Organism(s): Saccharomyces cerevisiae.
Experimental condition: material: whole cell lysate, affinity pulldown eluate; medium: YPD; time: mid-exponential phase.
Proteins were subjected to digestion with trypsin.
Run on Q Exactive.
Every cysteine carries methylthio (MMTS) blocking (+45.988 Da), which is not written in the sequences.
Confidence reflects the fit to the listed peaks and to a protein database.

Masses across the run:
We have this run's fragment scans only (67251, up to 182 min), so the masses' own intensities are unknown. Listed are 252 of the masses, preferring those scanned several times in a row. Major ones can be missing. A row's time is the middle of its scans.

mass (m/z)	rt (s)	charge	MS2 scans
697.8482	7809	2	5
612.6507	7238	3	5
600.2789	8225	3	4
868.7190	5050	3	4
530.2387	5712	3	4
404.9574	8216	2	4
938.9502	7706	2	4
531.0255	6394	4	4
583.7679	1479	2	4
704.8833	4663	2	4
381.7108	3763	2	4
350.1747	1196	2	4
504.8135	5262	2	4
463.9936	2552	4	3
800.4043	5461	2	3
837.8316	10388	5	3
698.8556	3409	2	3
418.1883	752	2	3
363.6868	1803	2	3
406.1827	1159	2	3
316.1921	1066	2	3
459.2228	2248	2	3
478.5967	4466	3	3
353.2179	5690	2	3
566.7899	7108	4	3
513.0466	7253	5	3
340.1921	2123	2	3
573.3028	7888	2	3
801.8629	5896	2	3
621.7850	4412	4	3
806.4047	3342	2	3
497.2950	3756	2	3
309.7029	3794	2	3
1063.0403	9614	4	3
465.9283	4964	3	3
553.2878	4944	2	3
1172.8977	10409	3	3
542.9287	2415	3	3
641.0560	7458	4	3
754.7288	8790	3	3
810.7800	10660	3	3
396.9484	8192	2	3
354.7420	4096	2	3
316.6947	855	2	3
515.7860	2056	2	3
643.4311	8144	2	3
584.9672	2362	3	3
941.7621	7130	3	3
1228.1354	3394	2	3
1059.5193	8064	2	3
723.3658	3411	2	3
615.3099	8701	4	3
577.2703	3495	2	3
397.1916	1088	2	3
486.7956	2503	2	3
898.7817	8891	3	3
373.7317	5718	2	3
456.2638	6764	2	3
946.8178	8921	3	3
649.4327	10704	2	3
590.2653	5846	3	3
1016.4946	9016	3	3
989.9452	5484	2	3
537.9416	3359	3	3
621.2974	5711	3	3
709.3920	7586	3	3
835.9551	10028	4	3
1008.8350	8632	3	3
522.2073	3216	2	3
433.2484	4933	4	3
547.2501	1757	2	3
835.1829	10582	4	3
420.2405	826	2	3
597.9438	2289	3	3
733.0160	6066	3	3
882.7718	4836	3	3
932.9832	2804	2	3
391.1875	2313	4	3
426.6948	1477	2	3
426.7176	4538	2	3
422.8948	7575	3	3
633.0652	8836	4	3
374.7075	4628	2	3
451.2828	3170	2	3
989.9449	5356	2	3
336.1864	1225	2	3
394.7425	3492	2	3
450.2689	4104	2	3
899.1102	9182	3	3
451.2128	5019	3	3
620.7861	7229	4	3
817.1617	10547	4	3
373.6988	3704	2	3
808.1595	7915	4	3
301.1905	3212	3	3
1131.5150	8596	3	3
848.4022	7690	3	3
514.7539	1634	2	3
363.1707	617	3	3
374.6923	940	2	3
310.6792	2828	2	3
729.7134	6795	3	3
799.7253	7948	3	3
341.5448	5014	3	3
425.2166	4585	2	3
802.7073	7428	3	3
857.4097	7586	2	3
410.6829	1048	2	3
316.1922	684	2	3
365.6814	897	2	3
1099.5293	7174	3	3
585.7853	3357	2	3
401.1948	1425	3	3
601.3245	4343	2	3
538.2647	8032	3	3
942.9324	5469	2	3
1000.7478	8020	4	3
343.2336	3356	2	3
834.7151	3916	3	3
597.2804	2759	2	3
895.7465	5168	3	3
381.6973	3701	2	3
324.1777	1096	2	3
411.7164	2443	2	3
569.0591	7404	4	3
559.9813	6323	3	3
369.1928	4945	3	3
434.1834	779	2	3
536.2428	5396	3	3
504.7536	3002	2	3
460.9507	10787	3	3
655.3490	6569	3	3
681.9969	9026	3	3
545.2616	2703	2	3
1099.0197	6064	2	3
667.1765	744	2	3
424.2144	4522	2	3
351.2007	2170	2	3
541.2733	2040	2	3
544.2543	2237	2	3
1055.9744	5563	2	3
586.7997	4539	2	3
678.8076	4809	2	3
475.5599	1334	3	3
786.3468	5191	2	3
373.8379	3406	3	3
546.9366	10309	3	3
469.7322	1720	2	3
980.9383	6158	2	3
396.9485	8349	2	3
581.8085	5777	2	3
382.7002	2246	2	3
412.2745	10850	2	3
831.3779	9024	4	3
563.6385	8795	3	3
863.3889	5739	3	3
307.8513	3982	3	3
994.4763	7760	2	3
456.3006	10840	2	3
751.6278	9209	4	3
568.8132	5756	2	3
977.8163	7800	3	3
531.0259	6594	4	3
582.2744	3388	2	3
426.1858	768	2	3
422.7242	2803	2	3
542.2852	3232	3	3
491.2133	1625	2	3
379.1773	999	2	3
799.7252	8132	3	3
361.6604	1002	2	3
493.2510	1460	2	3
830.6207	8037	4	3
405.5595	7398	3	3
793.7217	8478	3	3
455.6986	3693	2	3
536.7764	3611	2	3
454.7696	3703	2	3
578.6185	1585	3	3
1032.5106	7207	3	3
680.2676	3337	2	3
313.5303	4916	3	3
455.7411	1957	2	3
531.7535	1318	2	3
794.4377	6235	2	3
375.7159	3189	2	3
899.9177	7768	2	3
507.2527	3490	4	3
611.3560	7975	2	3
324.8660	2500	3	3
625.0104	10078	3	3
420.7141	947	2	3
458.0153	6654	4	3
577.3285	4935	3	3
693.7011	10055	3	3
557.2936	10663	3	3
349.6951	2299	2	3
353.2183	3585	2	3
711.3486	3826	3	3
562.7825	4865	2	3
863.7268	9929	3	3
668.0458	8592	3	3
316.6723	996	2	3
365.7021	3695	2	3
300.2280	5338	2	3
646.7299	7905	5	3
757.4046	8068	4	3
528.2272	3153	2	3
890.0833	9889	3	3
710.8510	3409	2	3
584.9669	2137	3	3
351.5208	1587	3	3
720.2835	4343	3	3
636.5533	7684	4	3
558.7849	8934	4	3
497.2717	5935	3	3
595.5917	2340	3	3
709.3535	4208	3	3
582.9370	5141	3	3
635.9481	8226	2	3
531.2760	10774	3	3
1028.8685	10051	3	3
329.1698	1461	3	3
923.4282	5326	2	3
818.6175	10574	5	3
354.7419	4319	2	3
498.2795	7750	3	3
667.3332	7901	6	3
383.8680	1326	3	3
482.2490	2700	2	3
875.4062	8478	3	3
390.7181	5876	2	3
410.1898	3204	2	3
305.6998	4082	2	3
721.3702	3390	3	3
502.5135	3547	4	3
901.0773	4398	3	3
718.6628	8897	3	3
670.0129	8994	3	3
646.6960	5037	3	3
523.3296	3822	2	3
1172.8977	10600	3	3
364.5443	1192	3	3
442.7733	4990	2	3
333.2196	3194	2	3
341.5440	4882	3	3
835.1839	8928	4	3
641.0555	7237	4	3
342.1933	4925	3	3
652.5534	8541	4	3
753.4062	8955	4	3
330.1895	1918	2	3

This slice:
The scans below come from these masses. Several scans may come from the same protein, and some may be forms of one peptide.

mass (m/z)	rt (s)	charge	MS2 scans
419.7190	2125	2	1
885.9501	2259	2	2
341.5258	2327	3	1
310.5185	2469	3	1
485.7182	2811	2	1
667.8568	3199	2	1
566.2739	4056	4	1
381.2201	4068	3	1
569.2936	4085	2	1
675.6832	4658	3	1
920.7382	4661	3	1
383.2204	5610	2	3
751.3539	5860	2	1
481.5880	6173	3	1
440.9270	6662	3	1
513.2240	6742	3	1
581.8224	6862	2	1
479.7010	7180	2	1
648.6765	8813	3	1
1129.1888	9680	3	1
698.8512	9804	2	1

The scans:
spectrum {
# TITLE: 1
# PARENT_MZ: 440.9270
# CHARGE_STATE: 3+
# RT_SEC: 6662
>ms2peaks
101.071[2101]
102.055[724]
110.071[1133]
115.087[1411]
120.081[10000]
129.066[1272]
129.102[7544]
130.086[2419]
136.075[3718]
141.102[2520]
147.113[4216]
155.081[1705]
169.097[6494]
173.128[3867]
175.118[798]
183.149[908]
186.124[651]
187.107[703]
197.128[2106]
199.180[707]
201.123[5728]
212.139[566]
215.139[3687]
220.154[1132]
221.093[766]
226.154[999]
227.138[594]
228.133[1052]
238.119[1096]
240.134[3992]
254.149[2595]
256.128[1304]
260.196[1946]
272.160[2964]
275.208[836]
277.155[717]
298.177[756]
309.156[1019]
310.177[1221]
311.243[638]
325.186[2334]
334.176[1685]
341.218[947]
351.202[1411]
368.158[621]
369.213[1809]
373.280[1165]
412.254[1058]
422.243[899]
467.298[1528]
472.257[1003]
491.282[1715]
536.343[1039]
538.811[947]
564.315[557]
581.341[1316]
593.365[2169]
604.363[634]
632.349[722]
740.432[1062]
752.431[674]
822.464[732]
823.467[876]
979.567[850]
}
Assigned peaks: 147.113 y(1) +K, 260.196 y(2) +I, 373.280 y(3) +L, 536.343 y(4) +Y, 593.365 y(5) +G, 740.432 y(6) +F, 129.066 b(2) +GA, 467.298 b(5) +KPI, 581.341 b(6) +N, 129.102 y(1)-H2O, 130.086 y(1)-NH3, 240.134 b(3)-NH3, 120.081 b(3)-H2O^2, 169.097 b(4)-NH3^2, 564.315 b(6)-NH3, 101.071 a(2), 325.186 internal PIN, 334.176 internal GYL, 368.158 internal FGY, 472.257 internal PINF, 136.075 immonium Y
Candidate: GAKPINFGYLIK (prob. 0.99)

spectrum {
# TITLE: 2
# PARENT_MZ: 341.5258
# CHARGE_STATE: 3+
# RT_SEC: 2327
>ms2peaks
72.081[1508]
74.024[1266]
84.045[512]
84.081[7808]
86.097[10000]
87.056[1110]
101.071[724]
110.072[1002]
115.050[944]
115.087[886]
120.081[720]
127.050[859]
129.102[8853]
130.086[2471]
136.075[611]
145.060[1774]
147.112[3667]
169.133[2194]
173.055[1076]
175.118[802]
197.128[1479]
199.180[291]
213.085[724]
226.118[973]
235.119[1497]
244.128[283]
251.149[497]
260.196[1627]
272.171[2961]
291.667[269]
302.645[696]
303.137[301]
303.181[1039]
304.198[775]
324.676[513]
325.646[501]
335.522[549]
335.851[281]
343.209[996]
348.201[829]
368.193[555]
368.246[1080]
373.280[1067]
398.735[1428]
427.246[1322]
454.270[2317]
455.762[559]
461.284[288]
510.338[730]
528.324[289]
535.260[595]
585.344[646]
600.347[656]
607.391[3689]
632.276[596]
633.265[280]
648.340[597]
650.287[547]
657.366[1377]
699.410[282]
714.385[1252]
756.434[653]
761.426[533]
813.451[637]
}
Assigned peaks: 147.112 y(1) +K, 260.196 y(2) +L, 373.280 y(3) +L, 510.338 y(4) +H, 607.391 y(5) +P, 304.198 y(5)^2, 368.246 y(6)^2 +K, 454.270 y(8)^2 +GD, 303.181 y(8)^3, 173.055 b(2) +N(+0.98)G, 650.287 b(6), 325.646 b(6)^2, 129.102 y(1)-H2O, 130.086 y(1)-NH3, 632.276 b(6)-H2O, 633.265 b(6)-NH3, 145.060 a(2), 335.522 prec-H2O^3, 335.851 prec-NH3^3, 348.201 internal PHL, 461.284 internal PHLL, 84.081 immonium K-NH3, 86.097 immonium L/I, 110.072 immonium H
Candidate: N(+0.98)GDKPHLLK (prob. 0.99)

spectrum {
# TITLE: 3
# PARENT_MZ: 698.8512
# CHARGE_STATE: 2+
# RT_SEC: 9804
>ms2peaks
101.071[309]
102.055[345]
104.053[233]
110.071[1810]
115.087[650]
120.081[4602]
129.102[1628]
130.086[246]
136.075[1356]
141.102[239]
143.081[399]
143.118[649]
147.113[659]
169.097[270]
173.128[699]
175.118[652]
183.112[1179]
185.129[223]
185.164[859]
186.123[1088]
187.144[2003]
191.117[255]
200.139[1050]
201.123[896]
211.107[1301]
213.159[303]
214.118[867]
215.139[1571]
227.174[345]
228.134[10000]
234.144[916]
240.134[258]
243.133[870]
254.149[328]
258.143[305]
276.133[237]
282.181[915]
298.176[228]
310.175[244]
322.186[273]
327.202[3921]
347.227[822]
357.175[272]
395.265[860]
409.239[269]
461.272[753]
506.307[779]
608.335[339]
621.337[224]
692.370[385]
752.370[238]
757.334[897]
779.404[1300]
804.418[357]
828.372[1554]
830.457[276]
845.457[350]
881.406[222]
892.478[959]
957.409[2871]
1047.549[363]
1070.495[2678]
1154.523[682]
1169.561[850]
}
Assigned peaks: 147.113 y(1) +K, 234.144 y(2) +S, 347.227 y(3) +L, 461.272 y(4) +N, 608.335 y(5) +F, 757.334 y(6) +C, 828.372 y(7) +A, 957.409 y(8) +E, 1070.495 y(9) +I, 1169.561 y(10) +V, 228.134 b(2) +LN, 327.202 b(3) +V, 129.102 y(1)-H2O, 130.086 y(1)-NH3, 211.107 b(2)-NH3, 310.175 b(3)-NH3, 200.139 a(2), 173.128 internal LS-CO, 183.112 internal LS-H2O, 185.164 internal VI-CO, 186.123 internal NV-CO, 201.123 internal LS, 213.159 internal VI, 214.118 internal NV, 215.139 internal IE-CO, 243.133 internal IE, 102.055 immonium E, 120.081 immonium F
Candidate: LNVIEACFNLSK (prob. 0.99)

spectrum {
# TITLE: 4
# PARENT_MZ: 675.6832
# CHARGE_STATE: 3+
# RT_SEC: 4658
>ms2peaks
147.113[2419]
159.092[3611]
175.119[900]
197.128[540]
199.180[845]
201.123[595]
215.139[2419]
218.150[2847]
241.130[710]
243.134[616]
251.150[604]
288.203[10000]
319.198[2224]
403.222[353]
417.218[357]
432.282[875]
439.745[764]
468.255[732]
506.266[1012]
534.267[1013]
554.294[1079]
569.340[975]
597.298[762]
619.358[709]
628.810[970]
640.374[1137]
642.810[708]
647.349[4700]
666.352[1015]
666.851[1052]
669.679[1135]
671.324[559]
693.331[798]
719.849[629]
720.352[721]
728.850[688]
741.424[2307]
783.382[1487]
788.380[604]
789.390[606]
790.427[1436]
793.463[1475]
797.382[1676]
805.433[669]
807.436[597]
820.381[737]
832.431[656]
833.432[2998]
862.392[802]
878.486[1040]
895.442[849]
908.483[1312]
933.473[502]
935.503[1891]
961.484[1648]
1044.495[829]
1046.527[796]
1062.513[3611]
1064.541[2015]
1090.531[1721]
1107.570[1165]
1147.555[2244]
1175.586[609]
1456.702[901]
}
Assigned peaks: 147.113 y(1) +K, 218.150 y(2) +A, 319.198 y(3) +T, 432.282 y(4) +L, 569.340 y(5) +H, 640.374 y(6) +A, 741.424 y(7) +T, 878.486 y(8) +H, 439.745 y(8)^2, 935.503 y(9) +G, 468.255 y(9)^2, 1064.541 y(10) +E, 534.267 b(4), 647.349 b(5) +L, 833.432 b(6) +W, 417.218 b(6)^2, 961.484 b(7) +Q, 1090.531 b(8) +E, 1147.555 b(9) +G, 642.810 b(10)^2 +H, 693.331 b(11)^2 +T, 1456.702 b(12) +A, 728.850 b(12)^2, 797.382 b(13)^2 +H, 201.123 y(2)-NH3, 1046.527 y(10)-H2O, 1175.586 y(11)-NH3, 241.130 b(2)-NH3, 719.849 b(12)-H2O^2, 788.380 b(13)-H2O^2, 895.442 b(15)-H2O^2, 619.358 a(5), 805.433 a(6), 669.679 prec-H2O^3, 197.128 internal LT-H2O, 215.139 internal LT, 251.150 internal HL, 159.092 immonium W, 720.352 b(12)-H2O^2 isotope
Candidate: TREFLWQEGHTAHLTAK (prob. 0.99)

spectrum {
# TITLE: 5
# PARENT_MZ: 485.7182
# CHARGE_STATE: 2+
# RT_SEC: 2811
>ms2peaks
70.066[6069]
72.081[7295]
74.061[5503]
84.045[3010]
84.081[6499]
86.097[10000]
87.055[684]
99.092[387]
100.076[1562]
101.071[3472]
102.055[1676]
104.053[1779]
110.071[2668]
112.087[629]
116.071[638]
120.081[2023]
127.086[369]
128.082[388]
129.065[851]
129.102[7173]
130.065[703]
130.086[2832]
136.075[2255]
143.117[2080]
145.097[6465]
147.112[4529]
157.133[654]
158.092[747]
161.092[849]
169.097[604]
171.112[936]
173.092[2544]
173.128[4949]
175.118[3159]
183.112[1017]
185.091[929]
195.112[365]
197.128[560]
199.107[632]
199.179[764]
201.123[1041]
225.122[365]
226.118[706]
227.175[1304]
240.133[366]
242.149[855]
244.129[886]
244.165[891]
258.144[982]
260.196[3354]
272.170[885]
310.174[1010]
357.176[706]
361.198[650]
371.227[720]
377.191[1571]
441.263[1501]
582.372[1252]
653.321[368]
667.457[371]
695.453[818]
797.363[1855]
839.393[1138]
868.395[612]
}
Assigned peaks: 175.118 y(1) +R, 653.321 y(5), 839.393 y(7) +GE, 158.092 y(1)-NH3, 72.081 immonium V, 74.061 immonium T, 84.045 immonium E-H2O, 102.055 immonium E, 104.053 immonium M, 112.087 immonium R-NH3, 136.075 immonium Y
Candidate: MGEDVTYR (prob. 0.90)

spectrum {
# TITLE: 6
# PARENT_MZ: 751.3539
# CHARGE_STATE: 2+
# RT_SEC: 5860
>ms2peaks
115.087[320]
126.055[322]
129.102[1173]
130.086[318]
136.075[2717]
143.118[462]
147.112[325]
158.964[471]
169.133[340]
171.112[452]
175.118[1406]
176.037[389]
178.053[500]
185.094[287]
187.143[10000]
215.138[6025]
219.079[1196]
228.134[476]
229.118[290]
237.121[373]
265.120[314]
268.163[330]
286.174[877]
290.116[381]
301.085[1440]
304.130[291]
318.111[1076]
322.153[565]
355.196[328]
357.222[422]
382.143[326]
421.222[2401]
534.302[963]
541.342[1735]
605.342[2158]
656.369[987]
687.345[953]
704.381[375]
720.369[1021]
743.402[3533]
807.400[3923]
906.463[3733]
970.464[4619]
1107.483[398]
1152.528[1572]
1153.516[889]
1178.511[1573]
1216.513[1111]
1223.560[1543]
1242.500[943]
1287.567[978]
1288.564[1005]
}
Assigned peaks: none made
Candidate: not identified

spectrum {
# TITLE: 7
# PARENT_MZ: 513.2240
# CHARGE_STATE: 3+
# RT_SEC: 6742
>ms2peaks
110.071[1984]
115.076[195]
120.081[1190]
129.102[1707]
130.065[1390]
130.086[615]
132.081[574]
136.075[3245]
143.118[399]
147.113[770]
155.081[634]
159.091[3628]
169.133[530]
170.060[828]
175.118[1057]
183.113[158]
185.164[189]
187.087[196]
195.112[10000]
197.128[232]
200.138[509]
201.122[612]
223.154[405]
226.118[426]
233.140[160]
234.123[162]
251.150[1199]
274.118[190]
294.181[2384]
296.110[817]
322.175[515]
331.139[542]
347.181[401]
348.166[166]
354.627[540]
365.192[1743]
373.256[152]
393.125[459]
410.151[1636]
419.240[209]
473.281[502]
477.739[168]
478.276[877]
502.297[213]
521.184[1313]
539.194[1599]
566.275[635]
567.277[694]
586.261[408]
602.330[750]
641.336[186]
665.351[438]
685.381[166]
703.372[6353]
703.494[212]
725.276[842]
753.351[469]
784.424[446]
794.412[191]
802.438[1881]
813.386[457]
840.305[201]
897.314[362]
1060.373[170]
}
Assigned peaks: 147.113 y(1) +K, 296.110 y(2) +C, 410.151 y(3) +N, 539.194 y(4) +E, 725.276 y(5) +W, 840.305 y(6) +D, 897.314 y(7) +G, 1060.373 y(8) +Y, 365.192 b(3) +NLH, 478.276 b(4) +L, 641.336 b(5) +Y, 813.386 b(7) +GD, 129.102 y(1)-H2O, 130.086 y(1)-NH3, 393.125 y(3)-NH3, 521.184 y(4)-H2O, 354.627 y(5)-NH3^2, 347.181 b(3)-H2O, 348.166 b(3)-NH3, 200.138 a(2), 110.071 immonium H, 136.075 immonium Y, 159.091 immonium W
Candidate: NLHLYGDWENCK (prob. 0.99)

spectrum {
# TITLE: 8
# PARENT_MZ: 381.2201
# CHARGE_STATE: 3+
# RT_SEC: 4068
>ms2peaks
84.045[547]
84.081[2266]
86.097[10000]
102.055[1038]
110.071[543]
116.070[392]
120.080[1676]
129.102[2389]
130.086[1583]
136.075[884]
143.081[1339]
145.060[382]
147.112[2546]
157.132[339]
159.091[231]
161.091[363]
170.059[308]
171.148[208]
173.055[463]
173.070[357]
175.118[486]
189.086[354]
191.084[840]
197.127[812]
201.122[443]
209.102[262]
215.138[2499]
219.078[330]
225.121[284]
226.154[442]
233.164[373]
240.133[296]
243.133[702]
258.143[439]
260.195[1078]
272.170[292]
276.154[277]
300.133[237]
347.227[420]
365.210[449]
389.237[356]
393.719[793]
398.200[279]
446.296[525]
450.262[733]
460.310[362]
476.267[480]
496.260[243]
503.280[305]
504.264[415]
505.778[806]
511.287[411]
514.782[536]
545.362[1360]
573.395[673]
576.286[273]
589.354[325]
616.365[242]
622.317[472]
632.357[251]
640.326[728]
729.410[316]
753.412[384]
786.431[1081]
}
Assigned peaks: 147.112 y(1) +K, 276.154 y(2) +E, 389.237 y(3) +I, 504.264 y(4) +D, 632.357 y(5) +K, 729.410 y(6) +P, 365.210 y(6)^2, 786.431 y(7) +G, 393.719 y(7)^2, 450.262 y(8)^2 +L, 514.782 y(9)^2 +E, 243.133 b(2) +IE, 753.412 b(7), 129.102 y(1)-H2O, 130.086 y(1)-NH3, 258.143 y(2)-H2O, 505.778 y(9)-H2O^2, 225.121 b(2)-H2O, 215.138 a(2), 226.154 internal PK, 398.200 internal GPKD, 84.045 immonium E-H2O, 84.081 immonium K-NH3, 86.097 immonium L/I, 102.055 immonium E
Candidate: IELGPKDIEK (prob. 0.99)

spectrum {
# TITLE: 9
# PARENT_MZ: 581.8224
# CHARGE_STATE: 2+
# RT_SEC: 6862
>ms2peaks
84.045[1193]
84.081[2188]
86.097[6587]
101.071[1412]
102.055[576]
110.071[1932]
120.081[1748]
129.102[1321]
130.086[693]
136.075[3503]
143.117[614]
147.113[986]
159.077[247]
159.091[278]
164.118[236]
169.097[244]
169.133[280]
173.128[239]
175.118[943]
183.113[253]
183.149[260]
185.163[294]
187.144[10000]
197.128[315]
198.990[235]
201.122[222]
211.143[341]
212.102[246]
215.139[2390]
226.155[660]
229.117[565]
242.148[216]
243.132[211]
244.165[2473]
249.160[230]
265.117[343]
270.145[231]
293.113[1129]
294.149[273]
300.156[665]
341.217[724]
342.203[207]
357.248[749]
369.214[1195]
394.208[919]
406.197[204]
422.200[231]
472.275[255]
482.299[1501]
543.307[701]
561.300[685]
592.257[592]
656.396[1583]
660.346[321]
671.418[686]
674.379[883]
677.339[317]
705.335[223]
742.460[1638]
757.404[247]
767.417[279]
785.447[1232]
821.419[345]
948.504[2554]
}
Assigned peaks: 147.113 y(1) +K, 244.165 y(2) +P, 357.248 y(3) +L, 472.275 y(4) +D, 543.307 y(5) +A, 656.396 y(6) +L, 785.447 y(7) +E, 948.504 y(8) +Y, 215.139 b(2) +TL, 129.102 y(1)-H2O, 130.086 y(1)-NH3, 226.155 y(2)-H2O, 197.128 b(2)-H2O, 187.144 a(2), 183.149 internal LP-CO, 201.122 internal DL-CO, 211.143 internal LP, 229.117 internal DL, 243.132 internal EL, 265.117 internal YE-CO, 293.113 internal YE, 300.156 internal LAD, 406.197 internal LYE, 84.045 immonium E-H2O, 84.081 immonium K-NH3, 86.097 immonium L/I, 102.055 immonium E, 136.075 immonium Y
Candidate: TLYELADLPK (prob. 0.99)

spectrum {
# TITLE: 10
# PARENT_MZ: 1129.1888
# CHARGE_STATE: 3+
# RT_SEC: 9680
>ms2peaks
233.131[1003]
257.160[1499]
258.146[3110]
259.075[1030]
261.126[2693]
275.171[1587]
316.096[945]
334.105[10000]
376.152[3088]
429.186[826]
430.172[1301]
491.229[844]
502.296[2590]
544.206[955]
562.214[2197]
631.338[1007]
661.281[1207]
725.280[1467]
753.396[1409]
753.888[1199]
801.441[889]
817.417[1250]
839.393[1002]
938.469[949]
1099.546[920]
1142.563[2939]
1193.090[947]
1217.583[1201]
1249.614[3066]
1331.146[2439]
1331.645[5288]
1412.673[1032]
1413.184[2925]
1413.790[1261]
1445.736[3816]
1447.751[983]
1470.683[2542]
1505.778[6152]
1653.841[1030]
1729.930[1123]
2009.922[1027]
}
Assigned peaks: 275.171 y(2) +QK, 502.296 y(4) +NI, 631.338 y(5) +E, 817.417 y(6) +W, 1445.736 y(12), 1142.563 y(19)^2, 1249.614 y(21)^2 +DV, 1331.146 y(22)^2 +Y, 1412.673 y(23)^2 +Y, 334.105 b(3) +GEM(+15.99), 562.214 b(5) +LD, 725.280 b(6) +Y, 257.160 y(2)-H2O, 258.146 y(2)-NH3, 1331.645 y(11)-NH3, 316.096 b(3)-H2O, 544.206 b(5)-H2O, 661.281 b(6)-CH4SO, 233.131 internal M(+15.99)L-CO, 261.126 internal M(+15.99)L, 376.152 internal M(+15.99)LD, 430.172 internal WEN, 1413.184 y(23)^2 isotope
Candidate: GEM(+15.99)LDYYDVSGCYILRPPSYAIWENIQK (prob. 0.90)

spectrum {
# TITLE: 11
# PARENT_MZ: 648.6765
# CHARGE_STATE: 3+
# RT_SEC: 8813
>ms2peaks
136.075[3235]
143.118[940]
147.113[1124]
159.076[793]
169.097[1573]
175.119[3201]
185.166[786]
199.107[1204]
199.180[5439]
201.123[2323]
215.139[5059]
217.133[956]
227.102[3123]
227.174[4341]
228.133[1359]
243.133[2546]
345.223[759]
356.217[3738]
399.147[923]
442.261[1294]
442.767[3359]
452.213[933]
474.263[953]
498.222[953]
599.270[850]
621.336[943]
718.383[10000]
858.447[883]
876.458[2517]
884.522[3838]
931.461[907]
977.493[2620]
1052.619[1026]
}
Assigned peaks: 175.119 y(1) +R, 345.223 y(3) +GL, 474.263 y(4) +E, 621.336 y(5) +F, 718.383 y(6) +P, 876.458 y(8) +GT, 977.493 y(9) +T, 227.174 b(2) +IL, 356.217 b(3) +E, 858.447 y(8)-H2O, 199.180 a(2), 159.076 internal TG, 199.107 internal TP, 201.123 internal VT, 215.139 internal LE-CO, 227.102 internal PE, 243.133 internal LE, 399.147 internal PEN(+0.98)G
Candidate: ILELPEN(+0.98)GVTGTPFEGLR with an M+1 precursor (prob. 0.90)

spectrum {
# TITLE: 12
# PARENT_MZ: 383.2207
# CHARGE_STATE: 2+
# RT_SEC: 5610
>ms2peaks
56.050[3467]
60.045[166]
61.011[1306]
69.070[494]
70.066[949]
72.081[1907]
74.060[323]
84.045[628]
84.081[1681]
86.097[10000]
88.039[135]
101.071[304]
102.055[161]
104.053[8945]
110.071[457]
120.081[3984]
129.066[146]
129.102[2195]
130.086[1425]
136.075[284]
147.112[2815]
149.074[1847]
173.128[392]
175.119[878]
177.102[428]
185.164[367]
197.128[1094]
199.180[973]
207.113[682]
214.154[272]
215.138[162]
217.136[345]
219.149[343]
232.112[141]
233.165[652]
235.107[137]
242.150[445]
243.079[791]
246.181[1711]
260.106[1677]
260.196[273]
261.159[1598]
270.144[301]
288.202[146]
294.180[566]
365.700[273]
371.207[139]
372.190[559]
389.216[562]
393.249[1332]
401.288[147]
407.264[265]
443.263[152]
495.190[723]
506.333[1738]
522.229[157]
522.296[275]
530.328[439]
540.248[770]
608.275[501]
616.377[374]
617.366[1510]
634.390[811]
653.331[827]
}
Assigned peaks: none made
Candidate: not identified

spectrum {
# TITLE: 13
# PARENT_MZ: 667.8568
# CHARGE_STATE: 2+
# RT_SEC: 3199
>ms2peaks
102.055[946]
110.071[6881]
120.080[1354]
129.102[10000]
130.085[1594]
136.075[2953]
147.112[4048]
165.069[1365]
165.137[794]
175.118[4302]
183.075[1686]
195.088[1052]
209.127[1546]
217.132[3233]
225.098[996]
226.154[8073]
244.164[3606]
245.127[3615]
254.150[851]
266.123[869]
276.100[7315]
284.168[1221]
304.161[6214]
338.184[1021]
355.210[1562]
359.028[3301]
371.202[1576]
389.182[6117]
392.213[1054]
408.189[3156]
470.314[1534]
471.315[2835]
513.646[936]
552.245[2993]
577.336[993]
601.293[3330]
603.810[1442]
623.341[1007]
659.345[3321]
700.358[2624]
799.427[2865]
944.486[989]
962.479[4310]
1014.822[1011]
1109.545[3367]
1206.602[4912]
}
Assigned peaks: 147.112 y(1) +K, 284.168 y(2) +H, 371.202 y(3) +S, 601.293 y(5) +TE, 700.358 y(6) +V, 799.427 y(7) +V, 962.479 y(8) +Y, 1109.545 y(9) +F, 1206.602 y(10) +P, 603.810 y(10)^2, 226.154 b(2) +KP, 129.102 y(1)-H2O, 130.085 y(1)-NH3, 944.486 y(8)-H2O, 209.127 b(2)-NH3, 355.210 b(3)-H2O, 659.345 prec-NH3^2, 217.132 internal PF-CO, 225.098 internal SH, 245.127 internal PF, 408.189 internal PFY, 102.055 immonium E, 110.071 immonium H, 120.080 immonium F, 136.075 immonium Y
Candidate: KPFYVVTESHK (prob. 0.99)

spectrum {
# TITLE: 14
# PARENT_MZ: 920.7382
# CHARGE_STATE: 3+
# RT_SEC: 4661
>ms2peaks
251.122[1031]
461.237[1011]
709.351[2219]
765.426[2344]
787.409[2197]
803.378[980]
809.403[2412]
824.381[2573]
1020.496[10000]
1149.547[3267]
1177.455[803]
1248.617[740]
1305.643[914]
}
Assigned peaks: 461.237 y(5), 709.351 y(7) +FT, 824.381 y(8) +D, 1020.496 y(10) +PV, 1149.547 y(11) +E, 1248.617 y(12) +V, 1305.643 y(13) +G, 1177.455 b(12)-H2O
Candidate: SSSSDM(+15.99)HSTGTTGTTGVEPVDFTGEGAK with an M+1 precursor (prob. 0.85)

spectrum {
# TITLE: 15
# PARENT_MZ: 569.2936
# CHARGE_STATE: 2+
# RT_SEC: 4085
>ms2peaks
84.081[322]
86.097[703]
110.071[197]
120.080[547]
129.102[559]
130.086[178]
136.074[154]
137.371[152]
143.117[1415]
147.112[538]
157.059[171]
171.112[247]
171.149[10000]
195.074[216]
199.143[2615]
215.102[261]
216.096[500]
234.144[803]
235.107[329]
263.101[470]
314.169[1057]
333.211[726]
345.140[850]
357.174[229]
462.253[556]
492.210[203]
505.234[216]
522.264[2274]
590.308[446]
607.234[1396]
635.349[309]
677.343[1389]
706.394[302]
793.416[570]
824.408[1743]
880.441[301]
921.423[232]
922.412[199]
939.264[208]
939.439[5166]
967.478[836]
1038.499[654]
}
Assigned peaks: 147.112 y(1) +K, 234.144 y(2) +S, 333.211 y(3) +V, 462.253 y(4) +E, 590.308 y(5) +Q, 677.343 y(6) +S, 824.408 y(7) +F, 939.439 y(8) +D, 1038.499 y(9) +V, 199.143 b(2) +VV, 314.169 b(3) +D, 129.102 y(1)-H2O, 130.086 y(1)-NH3, 921.423 y(8)-H2O, 922.412 y(8)-NH3, 171.149 a(2), 215.102 internal VD, 216.096 internal SQ, 235.107 internal FS, 263.101 internal DF, 345.140 internal SQE, 357.174 internal QEV, 492.210 internal FSQE, 84.081 immonium K-NH3, 120.080 immonium F
Candidate: VVDFSQEVSK (prob. 0.99)

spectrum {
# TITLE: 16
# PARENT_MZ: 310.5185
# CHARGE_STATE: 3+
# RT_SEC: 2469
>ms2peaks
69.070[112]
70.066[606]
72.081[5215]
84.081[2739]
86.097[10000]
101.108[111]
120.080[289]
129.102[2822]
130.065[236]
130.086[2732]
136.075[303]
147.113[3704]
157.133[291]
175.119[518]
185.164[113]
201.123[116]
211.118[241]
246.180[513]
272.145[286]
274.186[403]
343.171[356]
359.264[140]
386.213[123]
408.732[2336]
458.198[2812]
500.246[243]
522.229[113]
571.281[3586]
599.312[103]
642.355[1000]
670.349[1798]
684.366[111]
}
Assigned peaks: 147.113 y(1) +K, 246.180 y(2) +V, 359.264 y(3) +L, 408.732 y(7)^2, 571.281 b(5), 684.366 b(6) +L, 129.102 y(1)-H2O, 130.086 y(1)-NH3, 157.133 a(2), 343.171 internal ARD, 458.198 internal ARDD, 500.246 internal RDDL, 72.081 immonium V, 84.081 immonium K-NH3, 86.097 immonium L/I, 101.108 immonium K
Candidate: LARDDLVK (prob. 0.99)

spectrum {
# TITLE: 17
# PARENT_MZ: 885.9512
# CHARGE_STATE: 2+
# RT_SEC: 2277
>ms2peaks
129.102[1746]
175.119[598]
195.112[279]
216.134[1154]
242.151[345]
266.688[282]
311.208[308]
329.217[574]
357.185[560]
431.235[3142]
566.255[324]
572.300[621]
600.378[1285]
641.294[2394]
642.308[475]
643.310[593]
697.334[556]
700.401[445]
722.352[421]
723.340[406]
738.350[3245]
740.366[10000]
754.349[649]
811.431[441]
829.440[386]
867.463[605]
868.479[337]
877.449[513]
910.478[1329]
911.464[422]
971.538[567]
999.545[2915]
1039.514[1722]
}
Assigned peaks: none made
Candidate: unidentified

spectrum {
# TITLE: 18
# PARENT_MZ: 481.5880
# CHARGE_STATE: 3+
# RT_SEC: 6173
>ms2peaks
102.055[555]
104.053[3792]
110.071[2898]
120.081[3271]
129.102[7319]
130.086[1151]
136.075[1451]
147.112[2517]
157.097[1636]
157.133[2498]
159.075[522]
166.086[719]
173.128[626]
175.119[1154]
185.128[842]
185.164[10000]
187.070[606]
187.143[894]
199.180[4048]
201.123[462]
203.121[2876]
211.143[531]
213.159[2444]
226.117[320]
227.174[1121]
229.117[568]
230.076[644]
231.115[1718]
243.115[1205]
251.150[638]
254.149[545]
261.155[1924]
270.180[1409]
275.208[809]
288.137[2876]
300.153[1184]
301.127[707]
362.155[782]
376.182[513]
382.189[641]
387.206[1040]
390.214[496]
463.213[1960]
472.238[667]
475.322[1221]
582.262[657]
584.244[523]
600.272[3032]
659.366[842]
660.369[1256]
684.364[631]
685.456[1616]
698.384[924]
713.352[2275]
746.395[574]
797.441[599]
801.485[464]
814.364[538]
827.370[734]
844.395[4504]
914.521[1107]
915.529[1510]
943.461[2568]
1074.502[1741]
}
Assigned peaks: 147.112 y(1) +K, 261.155 y(2) +N, 376.182 y(3) +D, 463.213 y(4) +S, 600.272 y(5) +H, 713.352 y(6) +I, 844.395 y(7) +M, 943.461 y(8) +V, 472.238 y(8)^2, 1074.502 y(9) +M, 213.159 b(2) +VI, 270.180 b(3) +G, 129.102 y(1)-H2O, 130.086 y(1)-NH3, 582.262 y(5)-H2O, 827.370 y(7)-NH3, 185.164 a(2), 157.097 internal GV, 203.121 internal VM-CO, 230.076 internal DN, 231.115 internal VM, 251.150 internal IH, 288.137 internal GVM, 362.155 internal MVM, 382.189 internal MIH, 387.206 internal GVMV, 104.053 immonium M, 110.071 immonium H
Candidate: VIGVMVMIHSDNK (prob. 0.99)

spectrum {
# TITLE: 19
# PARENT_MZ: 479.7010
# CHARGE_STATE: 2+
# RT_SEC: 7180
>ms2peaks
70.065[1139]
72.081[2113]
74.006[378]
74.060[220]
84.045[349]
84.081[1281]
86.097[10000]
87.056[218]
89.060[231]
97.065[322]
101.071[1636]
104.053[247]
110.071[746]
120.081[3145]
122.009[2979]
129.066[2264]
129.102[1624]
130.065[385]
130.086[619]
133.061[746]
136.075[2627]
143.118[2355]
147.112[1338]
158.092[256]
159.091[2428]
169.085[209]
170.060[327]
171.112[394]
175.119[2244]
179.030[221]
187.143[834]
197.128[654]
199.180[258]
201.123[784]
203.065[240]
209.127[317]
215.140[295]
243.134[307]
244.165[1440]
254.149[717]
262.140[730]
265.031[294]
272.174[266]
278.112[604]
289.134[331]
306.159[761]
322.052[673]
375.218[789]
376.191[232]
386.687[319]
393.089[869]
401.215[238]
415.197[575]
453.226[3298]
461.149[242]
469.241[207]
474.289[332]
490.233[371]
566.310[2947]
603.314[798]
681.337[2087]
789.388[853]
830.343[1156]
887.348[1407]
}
Assigned peaks: 175.119 y(1) +R, 306.159 y(2) +M, 453.226 y(3) +F, 566.310 y(4) +I, 681.337 y(5) +D, 887.348 y(7) +GC, 129.066 b(2) +AG, 393.089 b(4) +CD, 158.092 y(1)-NH3, 289.134 y(2)-NH3, 101.071 a(2), 265.031 internal CD, 322.052 internal GCD, 86.097 immonium L/I, 104.053 immonium M, 120.081 immonium F
Candidate: AGCDIFMR (prob. 0.99)

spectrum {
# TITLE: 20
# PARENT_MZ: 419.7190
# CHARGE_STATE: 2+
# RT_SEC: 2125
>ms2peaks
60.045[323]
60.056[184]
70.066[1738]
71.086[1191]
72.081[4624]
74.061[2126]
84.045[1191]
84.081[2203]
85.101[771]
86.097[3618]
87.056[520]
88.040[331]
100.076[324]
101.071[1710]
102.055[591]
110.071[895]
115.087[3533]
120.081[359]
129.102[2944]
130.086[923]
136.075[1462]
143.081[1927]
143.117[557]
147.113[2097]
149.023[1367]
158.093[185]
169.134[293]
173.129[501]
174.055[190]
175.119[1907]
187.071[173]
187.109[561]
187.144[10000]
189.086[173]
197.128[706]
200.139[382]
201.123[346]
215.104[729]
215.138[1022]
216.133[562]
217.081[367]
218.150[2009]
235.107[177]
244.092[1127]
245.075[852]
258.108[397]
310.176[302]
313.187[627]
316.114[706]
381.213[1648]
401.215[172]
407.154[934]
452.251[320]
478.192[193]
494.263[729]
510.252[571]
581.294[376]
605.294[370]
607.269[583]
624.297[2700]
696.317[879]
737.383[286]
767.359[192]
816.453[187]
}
Assigned peaks: 147.113 y(1) +K, 218.150 y(2) +A, 381.213 y(3) +Y, 510.252 y(4) +E, 624.297 y(5) +N, 737.383 y(6) +L, 215.138 b(2) +TL, 129.102 y(1)-H2O, 130.086 y(1)-NH3, 200.139 y(2)-H2O, 201.123 y(2)-NH3, 607.269 y(5)-NH3, 197.128 b(2)-H2O, 74.061 a(1), 187.144 a(2), 235.107 internal YA, 244.092 internal NE, 407.154 internal NEY, 478.192 internal NEYA, 84.045 immonium E-H2O, 84.081 immonium K-NH3, 86.097 immonium L/I, 87.056 immonium N, 102.055 immonium E, 136.075 immonium Y
Candidate: TLNEYAK (prob. 0.99)

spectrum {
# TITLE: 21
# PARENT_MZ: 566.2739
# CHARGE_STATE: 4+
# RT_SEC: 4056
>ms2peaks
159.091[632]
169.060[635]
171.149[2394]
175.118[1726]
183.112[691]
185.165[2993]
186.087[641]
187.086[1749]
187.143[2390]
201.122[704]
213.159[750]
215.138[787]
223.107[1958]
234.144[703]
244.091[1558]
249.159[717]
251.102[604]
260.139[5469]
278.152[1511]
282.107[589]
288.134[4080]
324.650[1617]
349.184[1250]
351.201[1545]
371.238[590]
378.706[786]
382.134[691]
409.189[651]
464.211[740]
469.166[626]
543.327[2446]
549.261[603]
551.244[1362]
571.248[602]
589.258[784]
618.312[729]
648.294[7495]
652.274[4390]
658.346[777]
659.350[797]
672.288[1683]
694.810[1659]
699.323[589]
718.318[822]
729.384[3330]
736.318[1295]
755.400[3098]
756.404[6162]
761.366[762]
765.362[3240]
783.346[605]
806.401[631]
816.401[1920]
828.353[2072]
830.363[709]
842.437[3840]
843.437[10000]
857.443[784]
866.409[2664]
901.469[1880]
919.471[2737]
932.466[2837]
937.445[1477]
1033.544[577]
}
Assigned peaks: 175.118 y(1) +R, 349.184 y(3) +SS, 464.211 y(4) +D, 551.244 y(5) +S, 648.294 y(6) +P, 324.650 y(6)^2, 761.366 y(7) +L, 382.134 b(3) +(+42.01)-SDH, 469.166 b(4) +S, 694.810 b(12)^2, 857.443 y(8)-NH3, 932.466 y(17)-NH3^2
Candidate: (+42.01)-SDHSPISNKENHLLPSDSSR (prob. 0.90)

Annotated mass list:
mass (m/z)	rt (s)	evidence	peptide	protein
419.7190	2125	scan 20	TLNEYAK	EHD3
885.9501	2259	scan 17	not assigned	-
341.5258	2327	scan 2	N(+0.98)GDKPHLLK	RPL6B
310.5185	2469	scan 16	LARDDLVK	YHR020W
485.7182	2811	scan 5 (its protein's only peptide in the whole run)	MGEDVTYR	RGA2 (rests on one peptide)
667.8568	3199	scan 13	KPFYVVTESHK	GCN3
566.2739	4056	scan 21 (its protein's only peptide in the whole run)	(+42.01)-SDHSPISNKENHLLPSDSSR	TPO1 (rests on one peptide)
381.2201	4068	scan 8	IELGPKDIEK	YHR020W
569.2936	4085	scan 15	VVDFSQEVSK	YHR020W
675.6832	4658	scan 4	TREFLWQEGHTAHLTAK	YHR020W
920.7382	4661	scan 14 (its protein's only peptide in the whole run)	SSSSDM(+15.99)HSTGTTGTTGVEPVDFTGEGAK with an M+1 precursor	TPO1 (rests on one peptide)
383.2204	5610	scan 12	not assigned	-
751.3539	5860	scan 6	not assigned	-
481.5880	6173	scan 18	VIGVMVMIHSDNK	YHR020W
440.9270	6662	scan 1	GAKPINFGYLIK	CDC73
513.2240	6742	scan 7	NLHLYGDWENCK	GCN3
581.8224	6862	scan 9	TLYELADLPK	GRR1
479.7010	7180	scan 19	AGCDIFMR	GCN3
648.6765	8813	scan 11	ILELPEN(+0.98)GVTGTPFEGLR with an M+1 precursor	ART5
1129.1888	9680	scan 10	GEM(+15.99)LDYYDVSGCYILRPPSYAIWENIQK	YHR020W
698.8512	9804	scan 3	LNVIEACFNLSK	EHD3

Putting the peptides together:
- Scans 3 and 20: 2 peptides of Small ribosomal subunit protein mS47 (EHD3, P28817). These scans cover residues 72-78 and 282-293 of its 500 residues.
- Scans 4, 8, 10, 15, 16 and 18: 6 peptides of Putative proline--tRNA ligase YHR020W (YHR020W, P38708). These scans cover residues 68-75, 141-150, 206-233, 335-351, 451-463 and 539-548 of its 688 residues.
- Scans 7, 13 and 19: 3 peptides of Translation initiation factor eIF2B subunit alpha (GCN3, P14741). These scans cover residues 68-75, 80-91 and 225-235 of its 305 residues.
- Scans 14 and 21: 2 peptides of Polyamine transporter 1 (TPO1, Q07824). These scans cover residues 2-49 of its 586 residues.